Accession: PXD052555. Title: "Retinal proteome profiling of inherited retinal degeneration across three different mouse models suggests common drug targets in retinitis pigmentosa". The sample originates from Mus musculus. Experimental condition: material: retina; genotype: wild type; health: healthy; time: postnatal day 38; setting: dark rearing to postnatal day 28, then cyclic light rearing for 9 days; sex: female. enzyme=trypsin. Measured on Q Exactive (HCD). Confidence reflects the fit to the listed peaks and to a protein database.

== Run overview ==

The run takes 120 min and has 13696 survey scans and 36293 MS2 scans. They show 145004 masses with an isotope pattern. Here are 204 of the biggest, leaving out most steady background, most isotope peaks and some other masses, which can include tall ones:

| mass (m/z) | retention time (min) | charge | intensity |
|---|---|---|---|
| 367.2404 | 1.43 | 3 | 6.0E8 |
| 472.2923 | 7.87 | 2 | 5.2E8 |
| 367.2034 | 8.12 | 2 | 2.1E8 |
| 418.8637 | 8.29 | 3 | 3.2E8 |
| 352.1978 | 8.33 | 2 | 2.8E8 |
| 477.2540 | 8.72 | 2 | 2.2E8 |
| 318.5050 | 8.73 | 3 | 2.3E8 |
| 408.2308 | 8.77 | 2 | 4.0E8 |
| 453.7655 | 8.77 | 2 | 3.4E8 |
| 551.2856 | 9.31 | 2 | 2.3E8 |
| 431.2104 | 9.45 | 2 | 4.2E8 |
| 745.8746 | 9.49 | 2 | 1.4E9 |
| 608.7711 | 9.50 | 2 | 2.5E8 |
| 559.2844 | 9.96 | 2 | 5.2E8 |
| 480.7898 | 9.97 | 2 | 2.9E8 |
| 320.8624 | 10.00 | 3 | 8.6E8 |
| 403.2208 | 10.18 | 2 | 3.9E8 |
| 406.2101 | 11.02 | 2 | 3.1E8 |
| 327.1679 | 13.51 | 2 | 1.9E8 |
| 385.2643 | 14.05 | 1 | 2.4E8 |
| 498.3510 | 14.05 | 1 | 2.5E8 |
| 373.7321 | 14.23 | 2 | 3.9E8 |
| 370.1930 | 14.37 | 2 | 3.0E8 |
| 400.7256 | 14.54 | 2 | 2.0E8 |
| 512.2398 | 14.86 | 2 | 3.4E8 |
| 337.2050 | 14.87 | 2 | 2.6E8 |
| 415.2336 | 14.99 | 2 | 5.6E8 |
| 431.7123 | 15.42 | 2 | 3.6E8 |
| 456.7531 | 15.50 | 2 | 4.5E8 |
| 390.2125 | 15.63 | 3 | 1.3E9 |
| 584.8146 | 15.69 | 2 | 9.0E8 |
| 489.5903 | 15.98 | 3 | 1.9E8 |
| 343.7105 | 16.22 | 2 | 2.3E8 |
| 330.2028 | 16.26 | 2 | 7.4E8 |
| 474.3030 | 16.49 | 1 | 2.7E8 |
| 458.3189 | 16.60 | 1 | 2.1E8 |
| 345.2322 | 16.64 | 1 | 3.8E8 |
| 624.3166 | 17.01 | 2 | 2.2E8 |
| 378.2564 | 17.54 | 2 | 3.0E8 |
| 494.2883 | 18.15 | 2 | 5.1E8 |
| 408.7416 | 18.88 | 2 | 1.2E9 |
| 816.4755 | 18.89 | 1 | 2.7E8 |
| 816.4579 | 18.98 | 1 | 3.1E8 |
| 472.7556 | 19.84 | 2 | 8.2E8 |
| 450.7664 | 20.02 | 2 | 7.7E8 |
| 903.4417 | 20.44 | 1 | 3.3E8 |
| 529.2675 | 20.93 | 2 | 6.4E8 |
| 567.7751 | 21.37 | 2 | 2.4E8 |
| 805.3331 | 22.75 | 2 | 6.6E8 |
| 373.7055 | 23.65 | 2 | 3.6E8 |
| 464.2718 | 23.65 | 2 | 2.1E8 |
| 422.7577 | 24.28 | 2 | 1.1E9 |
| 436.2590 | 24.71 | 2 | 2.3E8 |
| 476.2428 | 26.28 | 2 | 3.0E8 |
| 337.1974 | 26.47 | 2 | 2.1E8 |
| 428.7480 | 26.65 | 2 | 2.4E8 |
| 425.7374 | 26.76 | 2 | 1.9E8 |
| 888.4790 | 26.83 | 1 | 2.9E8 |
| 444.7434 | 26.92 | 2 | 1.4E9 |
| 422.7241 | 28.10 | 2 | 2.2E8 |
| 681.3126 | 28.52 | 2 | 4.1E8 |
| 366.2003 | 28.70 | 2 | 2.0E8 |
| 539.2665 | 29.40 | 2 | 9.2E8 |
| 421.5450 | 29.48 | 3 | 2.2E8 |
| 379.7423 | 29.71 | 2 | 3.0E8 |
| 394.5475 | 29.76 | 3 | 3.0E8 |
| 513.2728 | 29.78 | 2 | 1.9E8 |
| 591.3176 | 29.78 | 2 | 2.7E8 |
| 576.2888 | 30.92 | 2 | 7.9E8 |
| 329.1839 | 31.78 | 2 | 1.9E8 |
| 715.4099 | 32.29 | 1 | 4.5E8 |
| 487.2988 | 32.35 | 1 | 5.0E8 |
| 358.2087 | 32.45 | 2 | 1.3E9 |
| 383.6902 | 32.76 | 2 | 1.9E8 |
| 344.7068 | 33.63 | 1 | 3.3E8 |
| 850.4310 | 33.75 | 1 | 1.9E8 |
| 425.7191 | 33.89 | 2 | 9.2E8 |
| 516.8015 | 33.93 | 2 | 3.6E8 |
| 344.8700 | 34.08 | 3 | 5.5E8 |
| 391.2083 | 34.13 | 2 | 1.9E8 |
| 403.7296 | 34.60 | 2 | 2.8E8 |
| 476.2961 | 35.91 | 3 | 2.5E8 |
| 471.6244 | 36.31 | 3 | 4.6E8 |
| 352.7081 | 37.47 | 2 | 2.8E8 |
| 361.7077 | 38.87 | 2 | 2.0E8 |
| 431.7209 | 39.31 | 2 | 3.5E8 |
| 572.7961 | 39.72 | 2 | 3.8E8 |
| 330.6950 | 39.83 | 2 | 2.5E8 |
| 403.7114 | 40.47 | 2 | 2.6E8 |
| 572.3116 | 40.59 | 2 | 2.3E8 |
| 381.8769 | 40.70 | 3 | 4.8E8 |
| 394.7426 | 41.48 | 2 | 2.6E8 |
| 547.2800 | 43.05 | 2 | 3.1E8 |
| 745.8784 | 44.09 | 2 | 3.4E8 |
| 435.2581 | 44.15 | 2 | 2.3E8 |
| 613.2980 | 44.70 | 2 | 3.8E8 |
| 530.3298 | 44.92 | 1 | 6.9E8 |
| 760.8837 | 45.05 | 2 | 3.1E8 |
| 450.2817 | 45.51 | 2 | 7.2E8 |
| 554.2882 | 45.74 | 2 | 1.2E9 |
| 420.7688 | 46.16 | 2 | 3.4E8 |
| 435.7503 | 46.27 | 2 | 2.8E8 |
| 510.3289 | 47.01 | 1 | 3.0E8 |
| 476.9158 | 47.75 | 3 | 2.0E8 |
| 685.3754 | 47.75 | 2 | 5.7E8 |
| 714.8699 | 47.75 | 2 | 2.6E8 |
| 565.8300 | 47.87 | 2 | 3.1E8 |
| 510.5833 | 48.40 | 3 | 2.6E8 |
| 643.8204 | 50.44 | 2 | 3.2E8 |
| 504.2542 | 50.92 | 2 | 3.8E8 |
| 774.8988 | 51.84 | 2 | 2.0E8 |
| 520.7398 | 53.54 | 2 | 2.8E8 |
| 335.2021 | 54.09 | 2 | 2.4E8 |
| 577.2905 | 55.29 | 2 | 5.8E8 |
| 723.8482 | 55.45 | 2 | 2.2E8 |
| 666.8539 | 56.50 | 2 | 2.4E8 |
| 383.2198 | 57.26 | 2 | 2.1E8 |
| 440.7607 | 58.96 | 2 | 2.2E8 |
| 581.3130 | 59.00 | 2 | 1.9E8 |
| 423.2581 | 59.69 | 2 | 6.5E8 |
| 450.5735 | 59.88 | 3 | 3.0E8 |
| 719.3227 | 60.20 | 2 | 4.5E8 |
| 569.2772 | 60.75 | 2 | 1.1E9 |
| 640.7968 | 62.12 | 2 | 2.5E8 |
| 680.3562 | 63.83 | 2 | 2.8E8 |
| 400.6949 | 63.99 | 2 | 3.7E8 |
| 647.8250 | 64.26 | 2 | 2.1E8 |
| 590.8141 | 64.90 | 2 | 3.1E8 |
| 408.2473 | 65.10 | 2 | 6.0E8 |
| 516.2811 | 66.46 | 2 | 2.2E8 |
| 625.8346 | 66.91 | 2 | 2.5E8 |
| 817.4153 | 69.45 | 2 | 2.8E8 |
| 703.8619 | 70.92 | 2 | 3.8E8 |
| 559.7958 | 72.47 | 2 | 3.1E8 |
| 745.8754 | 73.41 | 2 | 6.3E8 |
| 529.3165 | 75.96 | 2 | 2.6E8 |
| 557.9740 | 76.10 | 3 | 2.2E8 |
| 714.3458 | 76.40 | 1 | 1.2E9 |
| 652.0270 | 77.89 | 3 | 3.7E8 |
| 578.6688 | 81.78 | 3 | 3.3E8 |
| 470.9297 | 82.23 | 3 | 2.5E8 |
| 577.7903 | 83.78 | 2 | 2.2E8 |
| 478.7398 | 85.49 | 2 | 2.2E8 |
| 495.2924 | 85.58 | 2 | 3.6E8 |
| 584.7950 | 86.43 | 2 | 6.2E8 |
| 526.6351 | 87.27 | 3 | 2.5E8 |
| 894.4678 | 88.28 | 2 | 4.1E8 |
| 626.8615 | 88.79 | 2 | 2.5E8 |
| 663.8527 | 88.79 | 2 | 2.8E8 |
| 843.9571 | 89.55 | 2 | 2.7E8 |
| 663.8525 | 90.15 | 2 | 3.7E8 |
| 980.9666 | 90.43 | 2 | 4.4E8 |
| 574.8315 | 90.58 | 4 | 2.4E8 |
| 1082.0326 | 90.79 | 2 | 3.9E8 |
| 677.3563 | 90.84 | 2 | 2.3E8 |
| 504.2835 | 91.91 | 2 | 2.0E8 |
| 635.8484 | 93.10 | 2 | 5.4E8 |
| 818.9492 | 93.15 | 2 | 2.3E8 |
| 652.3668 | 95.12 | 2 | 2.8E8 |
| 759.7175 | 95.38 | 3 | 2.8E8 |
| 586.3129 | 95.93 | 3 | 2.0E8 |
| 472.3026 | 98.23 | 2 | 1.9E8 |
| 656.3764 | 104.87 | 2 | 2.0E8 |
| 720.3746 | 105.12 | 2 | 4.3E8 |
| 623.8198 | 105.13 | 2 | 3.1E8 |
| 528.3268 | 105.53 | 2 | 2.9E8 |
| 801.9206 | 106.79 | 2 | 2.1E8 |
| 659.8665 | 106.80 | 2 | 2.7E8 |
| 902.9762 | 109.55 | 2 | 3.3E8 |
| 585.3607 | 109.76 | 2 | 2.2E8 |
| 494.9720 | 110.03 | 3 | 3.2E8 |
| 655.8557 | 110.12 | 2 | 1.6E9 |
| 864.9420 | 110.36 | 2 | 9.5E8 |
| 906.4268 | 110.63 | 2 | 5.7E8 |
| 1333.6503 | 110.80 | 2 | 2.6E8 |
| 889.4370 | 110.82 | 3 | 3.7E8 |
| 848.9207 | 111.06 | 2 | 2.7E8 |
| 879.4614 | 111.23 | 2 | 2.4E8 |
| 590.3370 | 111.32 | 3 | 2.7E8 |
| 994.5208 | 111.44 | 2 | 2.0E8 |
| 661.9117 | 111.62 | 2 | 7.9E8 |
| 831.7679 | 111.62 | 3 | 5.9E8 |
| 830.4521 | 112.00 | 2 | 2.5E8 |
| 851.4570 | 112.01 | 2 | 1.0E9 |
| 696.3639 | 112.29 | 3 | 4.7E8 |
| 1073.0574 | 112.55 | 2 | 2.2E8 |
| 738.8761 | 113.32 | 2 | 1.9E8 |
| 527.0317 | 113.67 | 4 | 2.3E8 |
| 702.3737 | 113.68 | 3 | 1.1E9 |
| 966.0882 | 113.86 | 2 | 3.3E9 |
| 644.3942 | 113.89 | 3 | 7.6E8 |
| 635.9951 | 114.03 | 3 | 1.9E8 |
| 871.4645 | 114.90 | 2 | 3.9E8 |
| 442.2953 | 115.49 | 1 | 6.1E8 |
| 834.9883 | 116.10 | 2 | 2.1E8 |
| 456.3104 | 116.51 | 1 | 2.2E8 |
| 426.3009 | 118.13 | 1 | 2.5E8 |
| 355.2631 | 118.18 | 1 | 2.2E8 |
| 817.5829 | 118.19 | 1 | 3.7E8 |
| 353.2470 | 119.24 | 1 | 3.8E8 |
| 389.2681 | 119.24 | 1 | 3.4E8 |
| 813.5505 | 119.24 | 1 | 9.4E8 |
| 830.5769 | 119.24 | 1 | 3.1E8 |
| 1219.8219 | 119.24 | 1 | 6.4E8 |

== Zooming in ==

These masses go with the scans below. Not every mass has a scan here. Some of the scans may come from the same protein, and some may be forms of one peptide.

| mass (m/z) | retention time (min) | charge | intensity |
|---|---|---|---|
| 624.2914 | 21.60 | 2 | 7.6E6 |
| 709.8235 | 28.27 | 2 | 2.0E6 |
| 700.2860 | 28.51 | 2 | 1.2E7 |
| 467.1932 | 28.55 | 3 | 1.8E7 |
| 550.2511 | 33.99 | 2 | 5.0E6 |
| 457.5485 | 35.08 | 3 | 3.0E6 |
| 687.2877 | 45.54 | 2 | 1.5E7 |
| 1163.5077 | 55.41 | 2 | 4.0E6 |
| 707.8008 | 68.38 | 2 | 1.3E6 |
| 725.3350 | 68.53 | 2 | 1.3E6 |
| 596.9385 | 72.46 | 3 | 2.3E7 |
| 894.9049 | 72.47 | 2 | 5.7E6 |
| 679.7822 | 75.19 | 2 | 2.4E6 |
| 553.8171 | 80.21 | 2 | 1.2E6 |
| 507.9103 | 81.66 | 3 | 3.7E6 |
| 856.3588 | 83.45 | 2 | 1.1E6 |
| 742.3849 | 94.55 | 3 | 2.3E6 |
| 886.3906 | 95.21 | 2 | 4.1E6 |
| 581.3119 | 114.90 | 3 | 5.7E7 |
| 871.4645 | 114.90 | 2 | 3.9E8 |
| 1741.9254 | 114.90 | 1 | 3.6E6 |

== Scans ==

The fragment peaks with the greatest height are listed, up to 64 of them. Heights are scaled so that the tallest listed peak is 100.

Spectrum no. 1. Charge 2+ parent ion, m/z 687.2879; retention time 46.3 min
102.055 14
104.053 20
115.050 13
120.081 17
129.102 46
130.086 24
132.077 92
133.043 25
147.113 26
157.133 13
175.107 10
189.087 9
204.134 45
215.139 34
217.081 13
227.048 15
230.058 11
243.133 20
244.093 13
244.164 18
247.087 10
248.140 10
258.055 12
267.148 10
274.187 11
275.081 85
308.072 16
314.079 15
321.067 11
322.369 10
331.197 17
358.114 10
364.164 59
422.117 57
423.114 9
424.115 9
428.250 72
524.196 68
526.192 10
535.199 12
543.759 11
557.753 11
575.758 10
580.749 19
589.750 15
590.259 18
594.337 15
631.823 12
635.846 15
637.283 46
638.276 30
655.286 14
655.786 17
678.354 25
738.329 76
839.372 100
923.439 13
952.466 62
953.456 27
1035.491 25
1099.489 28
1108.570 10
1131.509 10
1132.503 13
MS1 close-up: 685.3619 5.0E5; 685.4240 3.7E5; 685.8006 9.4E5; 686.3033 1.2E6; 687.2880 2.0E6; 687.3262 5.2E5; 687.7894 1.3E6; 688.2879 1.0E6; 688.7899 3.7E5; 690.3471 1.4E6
Potential peptides:
#1 NC(+57.02)M(+15.99)LTTLC(+57.02)C(+57.02)GK - secure
Protein: Rhodopsin (Rho, P15409)
Peak annotations: 104.053 (immonium M) | 129.102 (y1-18) | 130.086 (y1-17) | 133.043 (immonium C(cam)) | 147.113 (y1) | 204.134 (y2) | 215.139 (internal-LT) | 247.087 (a2) | 258.055 (b2-17) | 275.081 (b2) | 308.072 (internal-C(+57.02)M(+15.99)) | 321.067 (internal-C(+57.02)C(+57.02)) | 364.164 (y3) | 422.117 (b3) | 524.196 (y4) | 535.199 (b4) | 637.283 (y5) | 655.286 (parent-64^2) | 655.786 (parent-64^2 13C) | 738.329 (y6) | 839.372 (y7) | 952.466 (y8) | 1035.491 (y9-64) | 1099.489 (y9)

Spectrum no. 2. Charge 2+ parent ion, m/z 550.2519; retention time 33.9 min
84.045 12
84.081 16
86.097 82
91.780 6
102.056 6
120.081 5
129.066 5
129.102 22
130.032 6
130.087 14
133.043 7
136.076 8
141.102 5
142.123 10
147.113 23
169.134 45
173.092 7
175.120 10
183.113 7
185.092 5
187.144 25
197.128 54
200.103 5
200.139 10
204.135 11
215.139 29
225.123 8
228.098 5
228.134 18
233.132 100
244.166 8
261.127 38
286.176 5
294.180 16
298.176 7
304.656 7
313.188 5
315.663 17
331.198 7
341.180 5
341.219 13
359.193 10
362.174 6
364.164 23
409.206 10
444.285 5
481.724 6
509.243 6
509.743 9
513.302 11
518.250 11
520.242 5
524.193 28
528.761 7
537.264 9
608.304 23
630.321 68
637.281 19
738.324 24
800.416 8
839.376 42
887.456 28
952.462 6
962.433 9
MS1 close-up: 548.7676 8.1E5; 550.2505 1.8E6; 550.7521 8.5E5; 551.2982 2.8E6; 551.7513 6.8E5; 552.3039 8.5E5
Against scan 1, this peptide measures about 274.07 Da lighter. The peaks in common include that scan's y1, y2, y3, y4, y5, y6, y7 and y8. Shifted by that mass: that scan's b4 to 261.127 (b2 here).
Potential peptides:
#1 M(+15.99)LTTLC(+57.02)C(+57.02)GK - secure
Protein: Rhodopsin (Rho, P15409)
Peak annotations: 84.081 (immonium K-17) | 86.097 (immonium L/I) | 129.102 (y1-18) | 130.087 (y1-17) | 133.043 (immonium C(cam)) | 147.113 (y1) | 197.128 (b2-64) | 204.135 (y2) | 233.132 (a2) | 261.127 (b2) | 298.176 (b3-64) | 362.174 (b3) | 364.164 (y3) | 518.250 (parent-64^2) | 524.193 (y4) | 637.281 (y5) | 738.324 (y6) | 839.376 (y7) | 952.462 (y8)

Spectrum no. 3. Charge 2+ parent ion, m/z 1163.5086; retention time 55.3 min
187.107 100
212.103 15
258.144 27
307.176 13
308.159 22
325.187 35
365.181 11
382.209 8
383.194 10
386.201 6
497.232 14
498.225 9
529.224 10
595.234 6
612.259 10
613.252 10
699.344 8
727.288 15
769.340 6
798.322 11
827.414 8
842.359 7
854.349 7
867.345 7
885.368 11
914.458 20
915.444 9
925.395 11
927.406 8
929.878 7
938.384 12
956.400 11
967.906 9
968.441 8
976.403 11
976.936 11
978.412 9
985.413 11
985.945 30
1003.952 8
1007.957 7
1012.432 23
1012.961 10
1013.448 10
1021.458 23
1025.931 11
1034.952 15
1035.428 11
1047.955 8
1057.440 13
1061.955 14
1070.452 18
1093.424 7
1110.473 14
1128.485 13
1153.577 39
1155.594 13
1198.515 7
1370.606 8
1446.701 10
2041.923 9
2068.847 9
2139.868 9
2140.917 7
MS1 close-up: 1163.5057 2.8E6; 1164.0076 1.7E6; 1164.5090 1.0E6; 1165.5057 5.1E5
Potential peptides:
#1 NPLGDDDASATASKTETS(+79.97)QVAPA - outside chance
#2 NPLGDDDASATASKTET(+79.97)SQVAPA - outside chance
#3 NPLGDDDASATASKT(+79.97)ETSQVAPA - outside chance
#4 NPLGDDDASATAS(+79.97)KTETSQVAPA - outside chance
Protein: Rhodopsin (Rho, P15409)
Peak annotations for the first candidate: 187.107 (y2) | 212.103 (b2) | 258.144 (y3) | 307.176 (b3-18) | 308.159 (b3-17) | 325.187 (b3) | 365.181 (b4-17) | 382.209 (b4) | 383.194 (internal-PLGD) | 497.232 (b5) | 595.234 (b6-17) | 612.259 (b6) | 727.288 (b7) | 798.322 (b8) | 867.345 (b9-18) | 885.368 (b9) | 938.384 (b10-18) | 956.400 (b10) | 976.403 (b19-18^2) | 985.413 (b19^2) | 985.945 (b20-98^2) | 1021.458 (b21-98^2) | 1025.931 (b20-18^2) | 1034.952 (b20^2) | 1057.440 (b11) | 1061.955 (b21-17^2) | 1070.452 (b21^2) | 1110.473 (b12-18) | 1128.485 (b12) | 1198.515 (y11) | 1370.606 (y13) | 2041.923 (b21-98) | 2068.847 (b20) | 2139.868 (b21)

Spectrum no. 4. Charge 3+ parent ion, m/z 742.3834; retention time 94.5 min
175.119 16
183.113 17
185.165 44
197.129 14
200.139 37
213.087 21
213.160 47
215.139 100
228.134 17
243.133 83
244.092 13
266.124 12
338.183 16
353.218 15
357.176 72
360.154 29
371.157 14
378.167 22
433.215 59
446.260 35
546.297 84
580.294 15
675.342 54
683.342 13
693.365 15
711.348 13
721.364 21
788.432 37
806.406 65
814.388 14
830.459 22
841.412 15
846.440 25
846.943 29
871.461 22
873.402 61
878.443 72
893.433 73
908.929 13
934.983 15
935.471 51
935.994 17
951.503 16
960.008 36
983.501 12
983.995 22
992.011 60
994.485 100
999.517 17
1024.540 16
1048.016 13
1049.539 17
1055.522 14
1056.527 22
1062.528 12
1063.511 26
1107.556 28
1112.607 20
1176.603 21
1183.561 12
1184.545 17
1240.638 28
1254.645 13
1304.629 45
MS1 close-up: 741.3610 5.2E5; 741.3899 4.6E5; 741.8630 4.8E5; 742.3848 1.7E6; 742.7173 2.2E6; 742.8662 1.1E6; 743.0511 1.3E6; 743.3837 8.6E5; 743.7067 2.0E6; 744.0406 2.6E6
Potential peptides:
#1 IENISNLHQLQM(+15.99)LELGSNR - secure
Protein: Protein phosphatase 1 regulatory subunit 7 (Ppp1r7, Q3UM45)
Peak annotations: 175.119 (y1) | 200.139 (internal-NI-28) | 215.139 (a2) | 228.134 (internal-NI) | 243.133 (b2) | 244.092 (internal-EN) | 266.124 (internal-HQ) | 357.176 (b3) | 433.215 (y4) | 546.297 (y5) | 580.294 (y10-17^2) | 675.342 (y6) | 721.364 (y12^2) | 788.432 (y7) | 846.440 (y15-64^2) | 846.943 (y15-64^2 13C) | 871.461 (y8-64) | 878.443 (y15^2) | 934.983 (y16^2) | 960.008 (y17-64^2) | 983.501 (y17-17^2) | 983.995 (y17-17^2 13C) | 992.011 (y17^2) | 999.517 (y9-64) | 1048.016 (y18-17^2) | 1049.539 (b9) | 1056.527 (y18^2) | 1063.511 (y9) | 1112.607 (y10-64) | 1176.603 (y10)

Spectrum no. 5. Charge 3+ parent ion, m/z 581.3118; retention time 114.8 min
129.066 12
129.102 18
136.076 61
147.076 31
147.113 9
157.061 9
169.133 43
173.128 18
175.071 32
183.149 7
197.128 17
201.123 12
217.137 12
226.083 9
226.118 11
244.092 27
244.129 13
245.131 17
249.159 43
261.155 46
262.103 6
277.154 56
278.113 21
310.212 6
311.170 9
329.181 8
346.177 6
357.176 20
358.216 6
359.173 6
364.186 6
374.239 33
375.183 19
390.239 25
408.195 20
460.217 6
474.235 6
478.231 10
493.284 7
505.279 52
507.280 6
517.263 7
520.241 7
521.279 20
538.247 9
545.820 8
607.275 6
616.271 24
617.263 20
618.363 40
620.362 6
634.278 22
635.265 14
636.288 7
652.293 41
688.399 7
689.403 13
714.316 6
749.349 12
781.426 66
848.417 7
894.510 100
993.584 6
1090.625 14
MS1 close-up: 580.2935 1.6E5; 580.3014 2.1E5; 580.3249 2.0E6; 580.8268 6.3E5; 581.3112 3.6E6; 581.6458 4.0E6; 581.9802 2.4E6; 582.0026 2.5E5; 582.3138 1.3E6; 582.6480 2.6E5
Potential peptides:
#1 SSSIYNPVIYIMLNK - secure
Protein: Rhodopsin (Rho, P15409)
Peak annotations: 129.102 (y1-18) | 136.076 (immonium Y) | 147.076 (a2) | 147.113 (y1) | 157.061 (b2-18) | 169.133 (internal-PV-28) | 173.128 (internal-SI-28) | 175.071 (b2) | 197.128 (internal-PV) | 201.123 (internal-SI) | 217.137 (internal-IM-28) | 244.092 (b3-18) | 244.129 (y2-17) | 245.131 (internal-IM) | 249.159 (internal-IY-28) | 261.155 (y2) | 262.103 (b3) | 277.154 (internal-IY) | 278.113 (internal-YN) | 310.212 (internal-PVI) | 311.170 (internal-NPV) | 346.177 (internal-SIY-18) | 357.176 (b4-18) | 358.216 (internal-IML) | 359.173 (internal-MLN) | 364.186 (internal-SIY) | 374.239 (y3) | 375.183 (b4) | 390.239 (internal-IYI) | 408.195 (internal-YIM) | 474.235 (internal-YNPV) | 478.231 (internal-SIYN) | 505.279 (y4) | 520.241 (b5-18) | 521.279 (internal-IYIM) | 538.247 (b5) | 545.820 (y9^2) | 618.363 (y5) | 634.278 (b6-18) | 635.265 (b6-17) | 652.293 (b6) | 749.349 (b7) | 781.426 (y6) | 848.417 (b8) | 894.510 (y7) | 993.584 (y8) | 1090.625 (y9)

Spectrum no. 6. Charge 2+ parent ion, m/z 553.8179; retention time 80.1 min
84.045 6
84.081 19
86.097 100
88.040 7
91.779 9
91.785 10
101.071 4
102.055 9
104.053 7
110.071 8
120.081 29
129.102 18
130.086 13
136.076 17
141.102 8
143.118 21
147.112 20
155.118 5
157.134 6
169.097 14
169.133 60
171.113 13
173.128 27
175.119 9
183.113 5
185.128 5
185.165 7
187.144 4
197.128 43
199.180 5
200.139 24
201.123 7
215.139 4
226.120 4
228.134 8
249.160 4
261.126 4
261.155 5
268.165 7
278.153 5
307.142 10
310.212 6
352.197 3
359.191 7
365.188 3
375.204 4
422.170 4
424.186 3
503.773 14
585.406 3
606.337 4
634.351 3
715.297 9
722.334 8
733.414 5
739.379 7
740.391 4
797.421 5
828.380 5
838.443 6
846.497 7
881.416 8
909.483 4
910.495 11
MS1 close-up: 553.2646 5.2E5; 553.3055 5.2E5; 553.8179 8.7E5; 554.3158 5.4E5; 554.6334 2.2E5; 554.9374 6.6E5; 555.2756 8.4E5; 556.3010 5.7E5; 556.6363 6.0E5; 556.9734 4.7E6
Potential peptides:
#1 PVIYIM(+15.99)LNK - secure
Protein: Rhodopsin (Rho, P15409)
Peak annotations: 84.081 (immonium K-17) | 86.097 (immonium L/I) | 104.053 (immonium M) | 129.102 (y1-18) | 130.086 (y1-17) | 136.076 (immonium Y) | 147.112 (y1) | 169.133 (a2) | 197.128 (b2) | 261.155 (y2) | 310.212 (b3) | 424.186 (internal-YIM(+15.99)) | 797.421 (y6)

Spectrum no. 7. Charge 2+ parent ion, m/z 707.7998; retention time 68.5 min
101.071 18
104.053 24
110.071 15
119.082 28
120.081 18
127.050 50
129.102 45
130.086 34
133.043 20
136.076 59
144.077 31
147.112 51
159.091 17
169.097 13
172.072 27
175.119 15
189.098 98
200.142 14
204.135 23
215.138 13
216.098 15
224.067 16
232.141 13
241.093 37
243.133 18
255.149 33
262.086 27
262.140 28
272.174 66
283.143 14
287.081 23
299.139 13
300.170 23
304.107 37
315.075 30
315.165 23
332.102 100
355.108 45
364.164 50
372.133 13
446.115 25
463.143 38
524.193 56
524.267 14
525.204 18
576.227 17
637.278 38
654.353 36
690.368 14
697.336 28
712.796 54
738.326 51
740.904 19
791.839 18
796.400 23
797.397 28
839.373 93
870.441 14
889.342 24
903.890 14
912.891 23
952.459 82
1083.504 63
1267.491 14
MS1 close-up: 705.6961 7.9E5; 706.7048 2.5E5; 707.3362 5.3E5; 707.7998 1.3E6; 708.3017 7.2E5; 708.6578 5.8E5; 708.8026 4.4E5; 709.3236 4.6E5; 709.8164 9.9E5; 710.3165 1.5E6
Against scan 1, the neutral mass is about 41.02 Da heavier. Recurring here: scan 1's y1, y2, y3, y4, y5, y6, y7 and y8. Moved by the same mass: scan 1's b3 to 463.143, b4 to 576.227.
Potential peptides:
#1 (+57.02)-NC(+57.02)MLTTLC(+57.02)C(+57.02)GK - probable
Protein: Rhodopsin (Rho, P15409)
Peak annotations: 104.053 (immonium M) | 129.102 (y1-18) | 130.086 (y1-17) | 133.043 (immonium C(cam)) | 144.077 (a1) | 147.112 (y1) | 172.072 (b1) | 204.135 (y2) | 215.138 (internal-LT) | 304.107 (a2) | 315.075 (b2-17) | 332.102 (b2) | 364.164 (y3) | 446.115 (b3-17) | 463.143 (b3) | 524.193 (y4) | 576.227 (b4) | 637.278 (y5) | 738.326 (y6) | 839.373 (y7) | 952.459 (y8) | 1083.504 (y9)

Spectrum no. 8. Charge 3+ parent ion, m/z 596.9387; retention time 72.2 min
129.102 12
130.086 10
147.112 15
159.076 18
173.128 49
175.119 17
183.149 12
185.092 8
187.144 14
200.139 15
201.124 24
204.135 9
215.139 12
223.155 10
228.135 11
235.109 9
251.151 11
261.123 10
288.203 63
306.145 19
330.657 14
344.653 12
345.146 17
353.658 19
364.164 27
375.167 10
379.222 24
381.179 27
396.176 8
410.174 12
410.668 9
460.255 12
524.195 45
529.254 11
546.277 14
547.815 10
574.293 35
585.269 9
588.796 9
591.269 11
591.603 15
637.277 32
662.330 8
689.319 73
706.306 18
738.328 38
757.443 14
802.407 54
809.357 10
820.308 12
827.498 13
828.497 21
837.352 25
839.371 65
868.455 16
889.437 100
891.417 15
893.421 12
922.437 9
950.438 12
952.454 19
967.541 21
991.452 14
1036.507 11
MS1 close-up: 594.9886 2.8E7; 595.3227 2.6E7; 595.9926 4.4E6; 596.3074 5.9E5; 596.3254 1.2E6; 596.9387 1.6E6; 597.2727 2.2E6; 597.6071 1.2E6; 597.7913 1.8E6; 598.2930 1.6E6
Against scan 7, this peptide measures about 374.21 Da heavier. Shared peaks include that scan's y1, y2, y3, y4, y5, y6, y7 and y8. Shifted by that mass: that scan's b1 to 546.277 (b4 here), b2 to 706.306 (b5 here), b3 to 837.352 (b6 here), b4 to 950.438 (b7 here).
Potential peptides:
#1 QFRNC(+57.02)MLTTLC(+57.02)C(+57.02)GK - secure
Protein: Rhodopsin (Rho, P15409)
Peak annotations: 129.102 (y1-18) | 130.086 (y1-17) | 147.112 (y1) | 204.135 (y2) | 344.653 (b5-18^2) | 345.146 (b5-17^2) | 353.658 (b5^2) | 364.164 (y3) | 375.167 (internal-TLC(+57.02)) | 410.174 (b6-18^2) | 410.668 (b6-17^2) | 524.195 (y4) | 529.254 (b4-17) | 546.277 (b4) | 591.269 (parent-17^3) | 591.603 (parent-17^3 13C) | 637.277 (y5) | 706.306 (b5) | 738.328 (y6) | 809.357 (a6) | 837.352 (b6) | 839.371 (y7) | 922.437 (a7) | 950.438 (b7) | 952.454 (y8)
Likely also present: TGFSLDNGDLR (2+, m/z 597.79): 159.076 (b2) | 175.119 (y1) | 288.203 (y2) | 306.145 (b3) | 574.293 (y5) | 689.319 (y6) | 802.407 (y7) | 889.437 (y8) | 1036.507 (y9)

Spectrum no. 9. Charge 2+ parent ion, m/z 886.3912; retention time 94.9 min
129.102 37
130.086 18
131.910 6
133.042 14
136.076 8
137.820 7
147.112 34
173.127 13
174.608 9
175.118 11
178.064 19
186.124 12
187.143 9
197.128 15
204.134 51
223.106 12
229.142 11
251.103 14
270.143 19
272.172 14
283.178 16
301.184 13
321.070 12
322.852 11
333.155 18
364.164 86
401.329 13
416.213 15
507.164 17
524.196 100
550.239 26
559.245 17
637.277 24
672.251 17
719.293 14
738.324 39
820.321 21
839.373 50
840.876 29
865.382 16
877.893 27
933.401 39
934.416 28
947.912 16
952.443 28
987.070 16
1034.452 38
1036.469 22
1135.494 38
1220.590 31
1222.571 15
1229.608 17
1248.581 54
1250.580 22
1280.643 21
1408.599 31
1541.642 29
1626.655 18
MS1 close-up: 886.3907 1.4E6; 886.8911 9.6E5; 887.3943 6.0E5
Compared with scan 8, this peptide measures about 17.03 Da lighter. Recurring here: that scan's y1, y2, y3, y4, y5, y6 and y7. Moved by the same mass: scan 8's b6 to 820.321, b7 to 933.401.
Potential peptides:
#1 (-17.03)-QFRNC(+57.02)MLTTLC(+57.02)C(+57.02)GK - secure
Protein: Rhodopsin (Rho, P15409)
Peak annotations: 129.102 (y1-18) | 130.086 (y1-17) | 133.042 (immonium C(cam)) | 147.112 (y1) | 186.124 (y2-18) | 204.134 (y2) | 321.070 (internal-C(+57.02)C(+57.02)) | 364.164 (y3) | 507.164 (y4-17) | 524.196 (y4) | 559.245 (b9-18^2) | 637.277 (y5) | 672.251 (b5-17) | 738.324 (y6) | 820.321 (b6) | 839.373 (y7) | 933.401 (b7) | 1034.452 (b8) | 1135.494 (b9) | 1220.590 (a10) | 1248.581 (b10) | 1408.599 (b11)

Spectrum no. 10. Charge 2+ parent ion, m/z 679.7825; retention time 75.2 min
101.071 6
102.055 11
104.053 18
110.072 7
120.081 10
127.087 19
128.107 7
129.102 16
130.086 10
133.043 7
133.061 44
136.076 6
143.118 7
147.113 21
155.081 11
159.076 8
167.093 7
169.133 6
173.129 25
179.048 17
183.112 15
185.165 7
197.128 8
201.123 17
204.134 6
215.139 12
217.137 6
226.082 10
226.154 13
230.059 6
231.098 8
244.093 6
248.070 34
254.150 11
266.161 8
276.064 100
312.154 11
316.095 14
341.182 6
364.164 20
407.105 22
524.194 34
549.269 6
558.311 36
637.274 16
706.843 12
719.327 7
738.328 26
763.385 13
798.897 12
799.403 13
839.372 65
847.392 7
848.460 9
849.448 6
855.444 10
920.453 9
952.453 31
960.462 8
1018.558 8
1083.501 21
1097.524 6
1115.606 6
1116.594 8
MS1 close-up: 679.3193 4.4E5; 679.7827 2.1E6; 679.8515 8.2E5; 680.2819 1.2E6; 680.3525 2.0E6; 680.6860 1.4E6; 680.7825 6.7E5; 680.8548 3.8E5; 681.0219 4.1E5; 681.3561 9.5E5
Relative to scan 7, the neutral mass is about 56.03 Da lighter. The peaks in common include that scan's y2, y3, y4, y5, y6, y7, y8 and y9. Moved by the same mass: scan 7's b2 to 276.064, b3 to 407.105.
Potential peptides:
#1 N(+0.98)C(+57.02)MLTTLC(+57.02)C(+57.02)GK - secure
Protein: Rhodopsin (Rho, P15409)
Peak annotations: 104.053 (immonium M) | 129.102 (y1-18) | 130.086 (y1-17) | 133.043 (immonium C(cam)) | 147.113 (y1) | 197.128 (internal-LT-18) | 204.134 (y2) | 215.139 (internal-LT) | 248.070 (a2) | 276.064 (b2) | 364.164 (y3) | 407.105 (b3) | 524.194 (y4) | 637.274 (y5) | 738.328 (y6) | 839.372 (y7) | 952.453 (y8) | 1083.501 (y9)

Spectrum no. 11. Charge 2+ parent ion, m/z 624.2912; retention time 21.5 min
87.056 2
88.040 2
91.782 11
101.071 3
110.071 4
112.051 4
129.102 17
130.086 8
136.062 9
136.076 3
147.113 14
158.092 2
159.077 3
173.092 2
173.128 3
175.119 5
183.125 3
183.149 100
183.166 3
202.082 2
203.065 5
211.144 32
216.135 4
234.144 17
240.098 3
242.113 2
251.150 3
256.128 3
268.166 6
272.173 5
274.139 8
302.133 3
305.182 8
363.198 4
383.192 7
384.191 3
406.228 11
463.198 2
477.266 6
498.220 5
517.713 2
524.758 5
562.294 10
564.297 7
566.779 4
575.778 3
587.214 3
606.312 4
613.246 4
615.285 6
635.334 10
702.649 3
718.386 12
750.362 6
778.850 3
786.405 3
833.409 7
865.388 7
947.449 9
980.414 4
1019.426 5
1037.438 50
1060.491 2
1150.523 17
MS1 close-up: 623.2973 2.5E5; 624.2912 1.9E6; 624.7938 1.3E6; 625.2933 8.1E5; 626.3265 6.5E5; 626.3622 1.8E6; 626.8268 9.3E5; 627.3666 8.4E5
Potential peptides:
#1 PLGDDDASATASK - secure
Protein: Rhodopsin (Rho, P15409)
Peak annotations: 88.040 (immonium D) | 129.102 (y1-18) | 130.086 (y1-17) | 147.113 (y1) | 159.077 (internal-AS) | 173.092 (internal-AT) | 183.149 (a2) | 211.144 (b2) | 216.135 (y2-18) | 234.144 (y2) | 268.166 (b3) | 274.139 (y6-17^2) | 305.182 (y3) | 383.192 (b4) | 406.228 (y4) | 477.266 (y5) | 498.220 (b5) | 564.297 (y6) | 613.246 (b6) | 615.285 (parent-18^2) | 635.334 (y7) | 750.362 (y8) | 865.388 (y9) | 980.414 (y10) | 1019.426 (y11-18) | 1037.438 (y11) | 1150.523 (y12)

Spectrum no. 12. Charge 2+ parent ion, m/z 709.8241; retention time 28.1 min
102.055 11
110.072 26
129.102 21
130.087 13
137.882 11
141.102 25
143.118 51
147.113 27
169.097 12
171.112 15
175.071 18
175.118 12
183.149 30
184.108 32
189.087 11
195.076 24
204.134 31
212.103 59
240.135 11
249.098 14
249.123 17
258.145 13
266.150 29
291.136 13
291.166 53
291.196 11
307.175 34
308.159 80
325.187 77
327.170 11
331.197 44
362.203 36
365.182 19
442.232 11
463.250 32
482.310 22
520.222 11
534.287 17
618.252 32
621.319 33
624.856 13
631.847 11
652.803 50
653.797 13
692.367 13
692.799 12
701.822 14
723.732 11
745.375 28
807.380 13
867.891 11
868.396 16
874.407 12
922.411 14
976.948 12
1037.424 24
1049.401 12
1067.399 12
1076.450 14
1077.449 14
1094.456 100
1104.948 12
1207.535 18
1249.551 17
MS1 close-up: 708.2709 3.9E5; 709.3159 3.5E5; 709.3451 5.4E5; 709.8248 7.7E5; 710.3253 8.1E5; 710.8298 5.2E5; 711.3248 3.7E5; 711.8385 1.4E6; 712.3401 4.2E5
Potential peptides: no peptide assigned

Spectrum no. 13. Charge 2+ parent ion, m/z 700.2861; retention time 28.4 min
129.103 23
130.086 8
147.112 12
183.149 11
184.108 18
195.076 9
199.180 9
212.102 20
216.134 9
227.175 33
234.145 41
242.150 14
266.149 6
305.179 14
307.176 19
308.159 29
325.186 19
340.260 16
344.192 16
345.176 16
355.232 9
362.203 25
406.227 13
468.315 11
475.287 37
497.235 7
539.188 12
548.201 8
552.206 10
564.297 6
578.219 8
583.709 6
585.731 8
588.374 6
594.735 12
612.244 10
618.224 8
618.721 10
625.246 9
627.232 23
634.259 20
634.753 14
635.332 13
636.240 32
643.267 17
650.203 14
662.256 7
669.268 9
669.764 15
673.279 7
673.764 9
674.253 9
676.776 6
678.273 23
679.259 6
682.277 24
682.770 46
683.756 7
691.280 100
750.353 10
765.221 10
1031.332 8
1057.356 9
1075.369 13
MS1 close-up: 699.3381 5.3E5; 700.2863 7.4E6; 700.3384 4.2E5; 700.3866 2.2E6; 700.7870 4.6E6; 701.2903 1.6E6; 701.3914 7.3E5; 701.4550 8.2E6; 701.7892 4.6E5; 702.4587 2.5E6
Against scan 11, the neutral mass is about 151.99 Da heavier. The peaks in common include that scan's y1, y2, y3, y4, y6, y7 and y8. Moved by the same mass: that scan's b5 to 650.203 (b6 here), b6 to 765.221 (b7 here).
Potential peptides:
#1 NPLGDDDASATASK with a calcium ion in place of two protons (+37.947 Da); the site is not settled - probable
Protein: Rhodopsin (Rho, P15409)
Peak annotations: 129.103 (y1-18) | 130.086 (y1-17) | 147.112 (y1) | 184.108 (a2) | 195.076 (b2-17) | 212.102 (b2) | 216.134 (y2-18) | 234.145 (y2) | 305.179 (y3) | 307.176 (b3-18) | 308.159 (b3-17) | 325.186 (b3) | 406.227 (y4) | 564.297 (y6) | 585.731 (y12-18^2) | 594.735 (y12^2) | 634.259 (y13-18^2) | 634.753 (y13-17^2) | 635.332 (y7) | 643.267 (y13^2) | 650.203 (b6) | 691.280 (parent-18^2) | 750.353 (y8) | 765.221 (b7) | 1057.356 (y11-18) | 1075.369 (y11)

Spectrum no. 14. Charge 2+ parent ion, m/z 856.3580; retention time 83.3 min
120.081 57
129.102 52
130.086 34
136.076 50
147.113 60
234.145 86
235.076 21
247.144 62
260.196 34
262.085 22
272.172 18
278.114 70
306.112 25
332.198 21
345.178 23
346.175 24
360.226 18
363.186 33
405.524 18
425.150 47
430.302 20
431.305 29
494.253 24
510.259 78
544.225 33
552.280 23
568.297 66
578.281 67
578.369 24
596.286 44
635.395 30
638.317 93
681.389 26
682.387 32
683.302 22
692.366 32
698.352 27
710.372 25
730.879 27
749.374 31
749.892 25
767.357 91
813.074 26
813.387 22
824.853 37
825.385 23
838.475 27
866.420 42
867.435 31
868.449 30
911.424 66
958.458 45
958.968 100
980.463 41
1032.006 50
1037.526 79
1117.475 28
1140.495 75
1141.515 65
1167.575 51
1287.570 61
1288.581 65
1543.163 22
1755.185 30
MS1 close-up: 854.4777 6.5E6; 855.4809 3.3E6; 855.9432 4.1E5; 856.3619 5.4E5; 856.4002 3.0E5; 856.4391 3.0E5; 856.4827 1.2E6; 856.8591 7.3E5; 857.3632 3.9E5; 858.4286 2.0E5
Potential peptides:
#1 YGGM(+15.99)FC(+57.02)NVEGAFESK - secure
Protein: Dihydropyrimidinase-like 3 (Dpysl3, E9PWE8)
Peak annotations: 120.081 (immonium F) | 129.102 (y1-18) | 130.086 (y1-17) | 136.076 (immonium Y) | 147.113 (y1) | 234.145 (y2) | 262.085 (internal-GGM(+15.99)) | 278.114 (b3) | 345.178 (y3-18) | 363.186 (y3) | 425.150 (b4) | 510.259 (y4) | 638.317 (y6) | 767.357 (y7) | 866.420 (y8) | 980.463 (y9) | 1140.495 (y10) | 1287.570 (y11) | 1288.581 (y11 13C)

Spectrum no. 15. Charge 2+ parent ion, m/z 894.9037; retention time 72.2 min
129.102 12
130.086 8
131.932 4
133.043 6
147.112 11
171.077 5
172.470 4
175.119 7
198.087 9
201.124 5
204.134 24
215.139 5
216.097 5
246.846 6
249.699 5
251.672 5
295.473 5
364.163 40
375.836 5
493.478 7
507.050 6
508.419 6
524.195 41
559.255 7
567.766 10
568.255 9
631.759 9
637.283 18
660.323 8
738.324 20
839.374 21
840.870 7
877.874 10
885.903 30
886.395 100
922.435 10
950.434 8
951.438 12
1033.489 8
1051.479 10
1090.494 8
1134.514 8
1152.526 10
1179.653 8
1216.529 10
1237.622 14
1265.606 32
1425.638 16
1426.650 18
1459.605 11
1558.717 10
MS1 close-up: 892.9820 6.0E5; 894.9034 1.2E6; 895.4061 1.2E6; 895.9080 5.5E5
The same neutral mass as scan 8, in a different charge state and at about the same time. Shared peaks include that scan's b7, y1, y2, y3, y4, y5, y6 and y7.
Potential peptides:
#1 QFRNC(+57.02)MLTTLC(+57.02)C(+57.02)GK - secure
Protein: Rhodopsin (Rho, P15409)
Peak annotations: 129.102 (y1-18) | 130.086 (y1-17) | 133.043 (immonium C(cam)) | 147.112 (y1) | 204.134 (y2) | 215.139 (internal-LT) | 364.163 (y3) | 524.195 (y4) | 567.766 (b9-18^2) | 568.255 (b9-17^2) | 637.283 (y5) | 738.324 (y6) | 839.374 (y7) | 885.903 (parent-18^2) | 886.395 (parent-17^2) | 922.435 (a7) | 950.434 (b7) | 1051.479 (b8) | 1134.514 (b9-18) | 1152.526 (b9) | 1237.622 (a10) | 1265.606 (b10) | 1425.638 (b11) | 1426.650 (b11 13C)

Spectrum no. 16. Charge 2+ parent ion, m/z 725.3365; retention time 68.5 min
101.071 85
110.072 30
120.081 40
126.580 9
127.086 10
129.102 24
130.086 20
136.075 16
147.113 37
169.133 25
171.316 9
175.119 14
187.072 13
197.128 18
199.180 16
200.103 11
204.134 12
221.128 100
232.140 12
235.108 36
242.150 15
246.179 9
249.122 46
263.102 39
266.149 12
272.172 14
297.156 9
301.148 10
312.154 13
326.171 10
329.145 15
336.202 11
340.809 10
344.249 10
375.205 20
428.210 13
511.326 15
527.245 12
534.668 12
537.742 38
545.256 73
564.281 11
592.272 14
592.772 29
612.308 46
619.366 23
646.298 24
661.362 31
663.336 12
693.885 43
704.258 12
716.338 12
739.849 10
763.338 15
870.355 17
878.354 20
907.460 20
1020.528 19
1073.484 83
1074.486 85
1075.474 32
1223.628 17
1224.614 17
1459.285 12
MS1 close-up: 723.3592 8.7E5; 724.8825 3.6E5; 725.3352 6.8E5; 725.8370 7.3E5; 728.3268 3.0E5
Potential peptides:
#1 TFQPGSWTPEDGK - secure
Protein: NADH dehydrogenase [ubiquinone] 1 alpha subcomplex assembly factor 2 (Ndufaf2, Q59J78)
Peak annotations: 101.071 (immonium Q) | 120.081 (immonium F) | 129.102 (y1-18) | 130.086 (y1-17) | 147.113 (y1) | 204.134 (y2) | 221.128 (a2) | 249.122 (b2) | 301.148 (y3-18) | 527.245 (y5-18) | 545.256 (y5) | 592.272 (y11-18^2) | 646.298 (y6) | 716.338 (parent-18^2) | 1073.484 (y10) | 1074.486 (y10 13C)

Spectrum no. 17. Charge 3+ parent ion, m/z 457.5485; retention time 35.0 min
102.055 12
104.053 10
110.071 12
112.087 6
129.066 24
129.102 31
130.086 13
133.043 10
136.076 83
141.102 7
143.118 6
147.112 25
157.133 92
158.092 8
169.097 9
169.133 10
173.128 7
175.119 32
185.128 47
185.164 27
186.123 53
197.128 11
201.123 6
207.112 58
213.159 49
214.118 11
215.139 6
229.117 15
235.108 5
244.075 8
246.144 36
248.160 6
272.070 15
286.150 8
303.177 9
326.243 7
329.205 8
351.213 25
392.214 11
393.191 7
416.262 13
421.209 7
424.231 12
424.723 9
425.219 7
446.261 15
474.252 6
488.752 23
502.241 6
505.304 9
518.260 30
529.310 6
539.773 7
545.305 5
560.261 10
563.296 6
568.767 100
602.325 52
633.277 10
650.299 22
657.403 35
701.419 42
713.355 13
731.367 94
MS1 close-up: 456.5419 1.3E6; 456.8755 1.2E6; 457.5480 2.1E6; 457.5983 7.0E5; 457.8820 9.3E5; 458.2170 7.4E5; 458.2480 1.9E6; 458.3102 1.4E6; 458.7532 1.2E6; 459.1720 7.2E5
Potential peptides:
#1 AYC(+57.02)ERQGLSMR - secure
Protein: Small ubiquitin-related modifier 3 (Sumo3, Q9Z172) (or a close relative)
Peak annotations: 102.055 (immonium E) | 104.053 (immonium M) | 112.087 (immonium R-17) | 133.043 (immonium C(cam)) | 136.076 (immonium Y) | 158.092 (y1-17) | 175.119 (y1) | 207.112 (a2) | 235.108 (b2) | 393.191 (y3) | 424.231 (y7^2) | 488.752 (y8^2) | 563.296 (y5) | 568.767 (y9^2) | 650.299 (y10^2)

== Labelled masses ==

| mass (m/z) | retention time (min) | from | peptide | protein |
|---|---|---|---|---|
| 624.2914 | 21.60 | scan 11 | PLGDDDASATASK | Rho |
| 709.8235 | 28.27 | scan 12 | unassigned | - |
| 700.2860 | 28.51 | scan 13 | NPLGDDDASATASK, carrying a calcium ion in place of two protons (+37.947 Da) at an undetermined site | Rho |
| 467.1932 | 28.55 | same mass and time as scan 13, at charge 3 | NPLGDDDASATASK with a calcium ion in place of two protons (+37.947 Da) (unlocalised) | Rho |
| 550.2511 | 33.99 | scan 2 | M(+15.99)LTTLC(+57.02)C(+57.02)GK | Rho |
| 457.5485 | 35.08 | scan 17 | AYC(+57.02)ERQGLSMR | Sumo3 (or a close relative) |
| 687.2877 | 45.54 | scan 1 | NC(+57.02)M(+15.99)LTTLC(+57.02)C(+57.02)GK | Rho |
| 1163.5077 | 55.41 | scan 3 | NPLGDDDASATASKTETS(+79.97)QVAPA (site uncertain) | Rho |
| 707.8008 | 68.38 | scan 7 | (+57.02)-NC(+57.02)MLTTLC(+57.02)C(+57.02)GK | Rho |
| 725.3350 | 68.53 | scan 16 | TFQPGSWTPEDGK | Ndufaf2 |
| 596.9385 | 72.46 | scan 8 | QFRNC(+57.02)MLTTLC(+57.02)C(+57.02)GK | Rho |
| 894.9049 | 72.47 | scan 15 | QFRNC(+57.02)MLTTLC(+57.02)C(+57.02)GK | Rho |
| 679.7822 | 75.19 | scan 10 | N(+0.98)C(+57.02)MLTTLC(+57.02)C(+57.02)GK | Rho |
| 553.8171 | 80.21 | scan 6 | PVIYIM(+15.99)LNK | Rho |
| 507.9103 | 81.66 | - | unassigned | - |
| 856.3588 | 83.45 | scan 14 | YGGM(+15.99)FC(+57.02)NVEGAFESK | Dpysl3 |
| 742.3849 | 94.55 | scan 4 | IENISNLHQLQM(+15.99)LELGSNR | Ppp1r7 |
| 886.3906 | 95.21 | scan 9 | (-17.03)-QFRNC(+57.02)MLTTLC(+57.02)C(+57.02)GK | Rho |
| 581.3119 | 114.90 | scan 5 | SSSIYNPVIYIMLNK | Rho |
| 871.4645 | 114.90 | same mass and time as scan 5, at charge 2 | SSSIYNPVIYIMLNK | Rho |
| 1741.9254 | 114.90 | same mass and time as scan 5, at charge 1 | SSSIYNPVIYIMLNK | Rho |

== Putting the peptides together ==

- Scans 1, 2, 3, 5, 6, 7, 8, 9, 10, 11, 13 and 15: 8 peptides of Rhodopsin (Rho, P15409). These scans cover residues 297-348 of its 348 residues.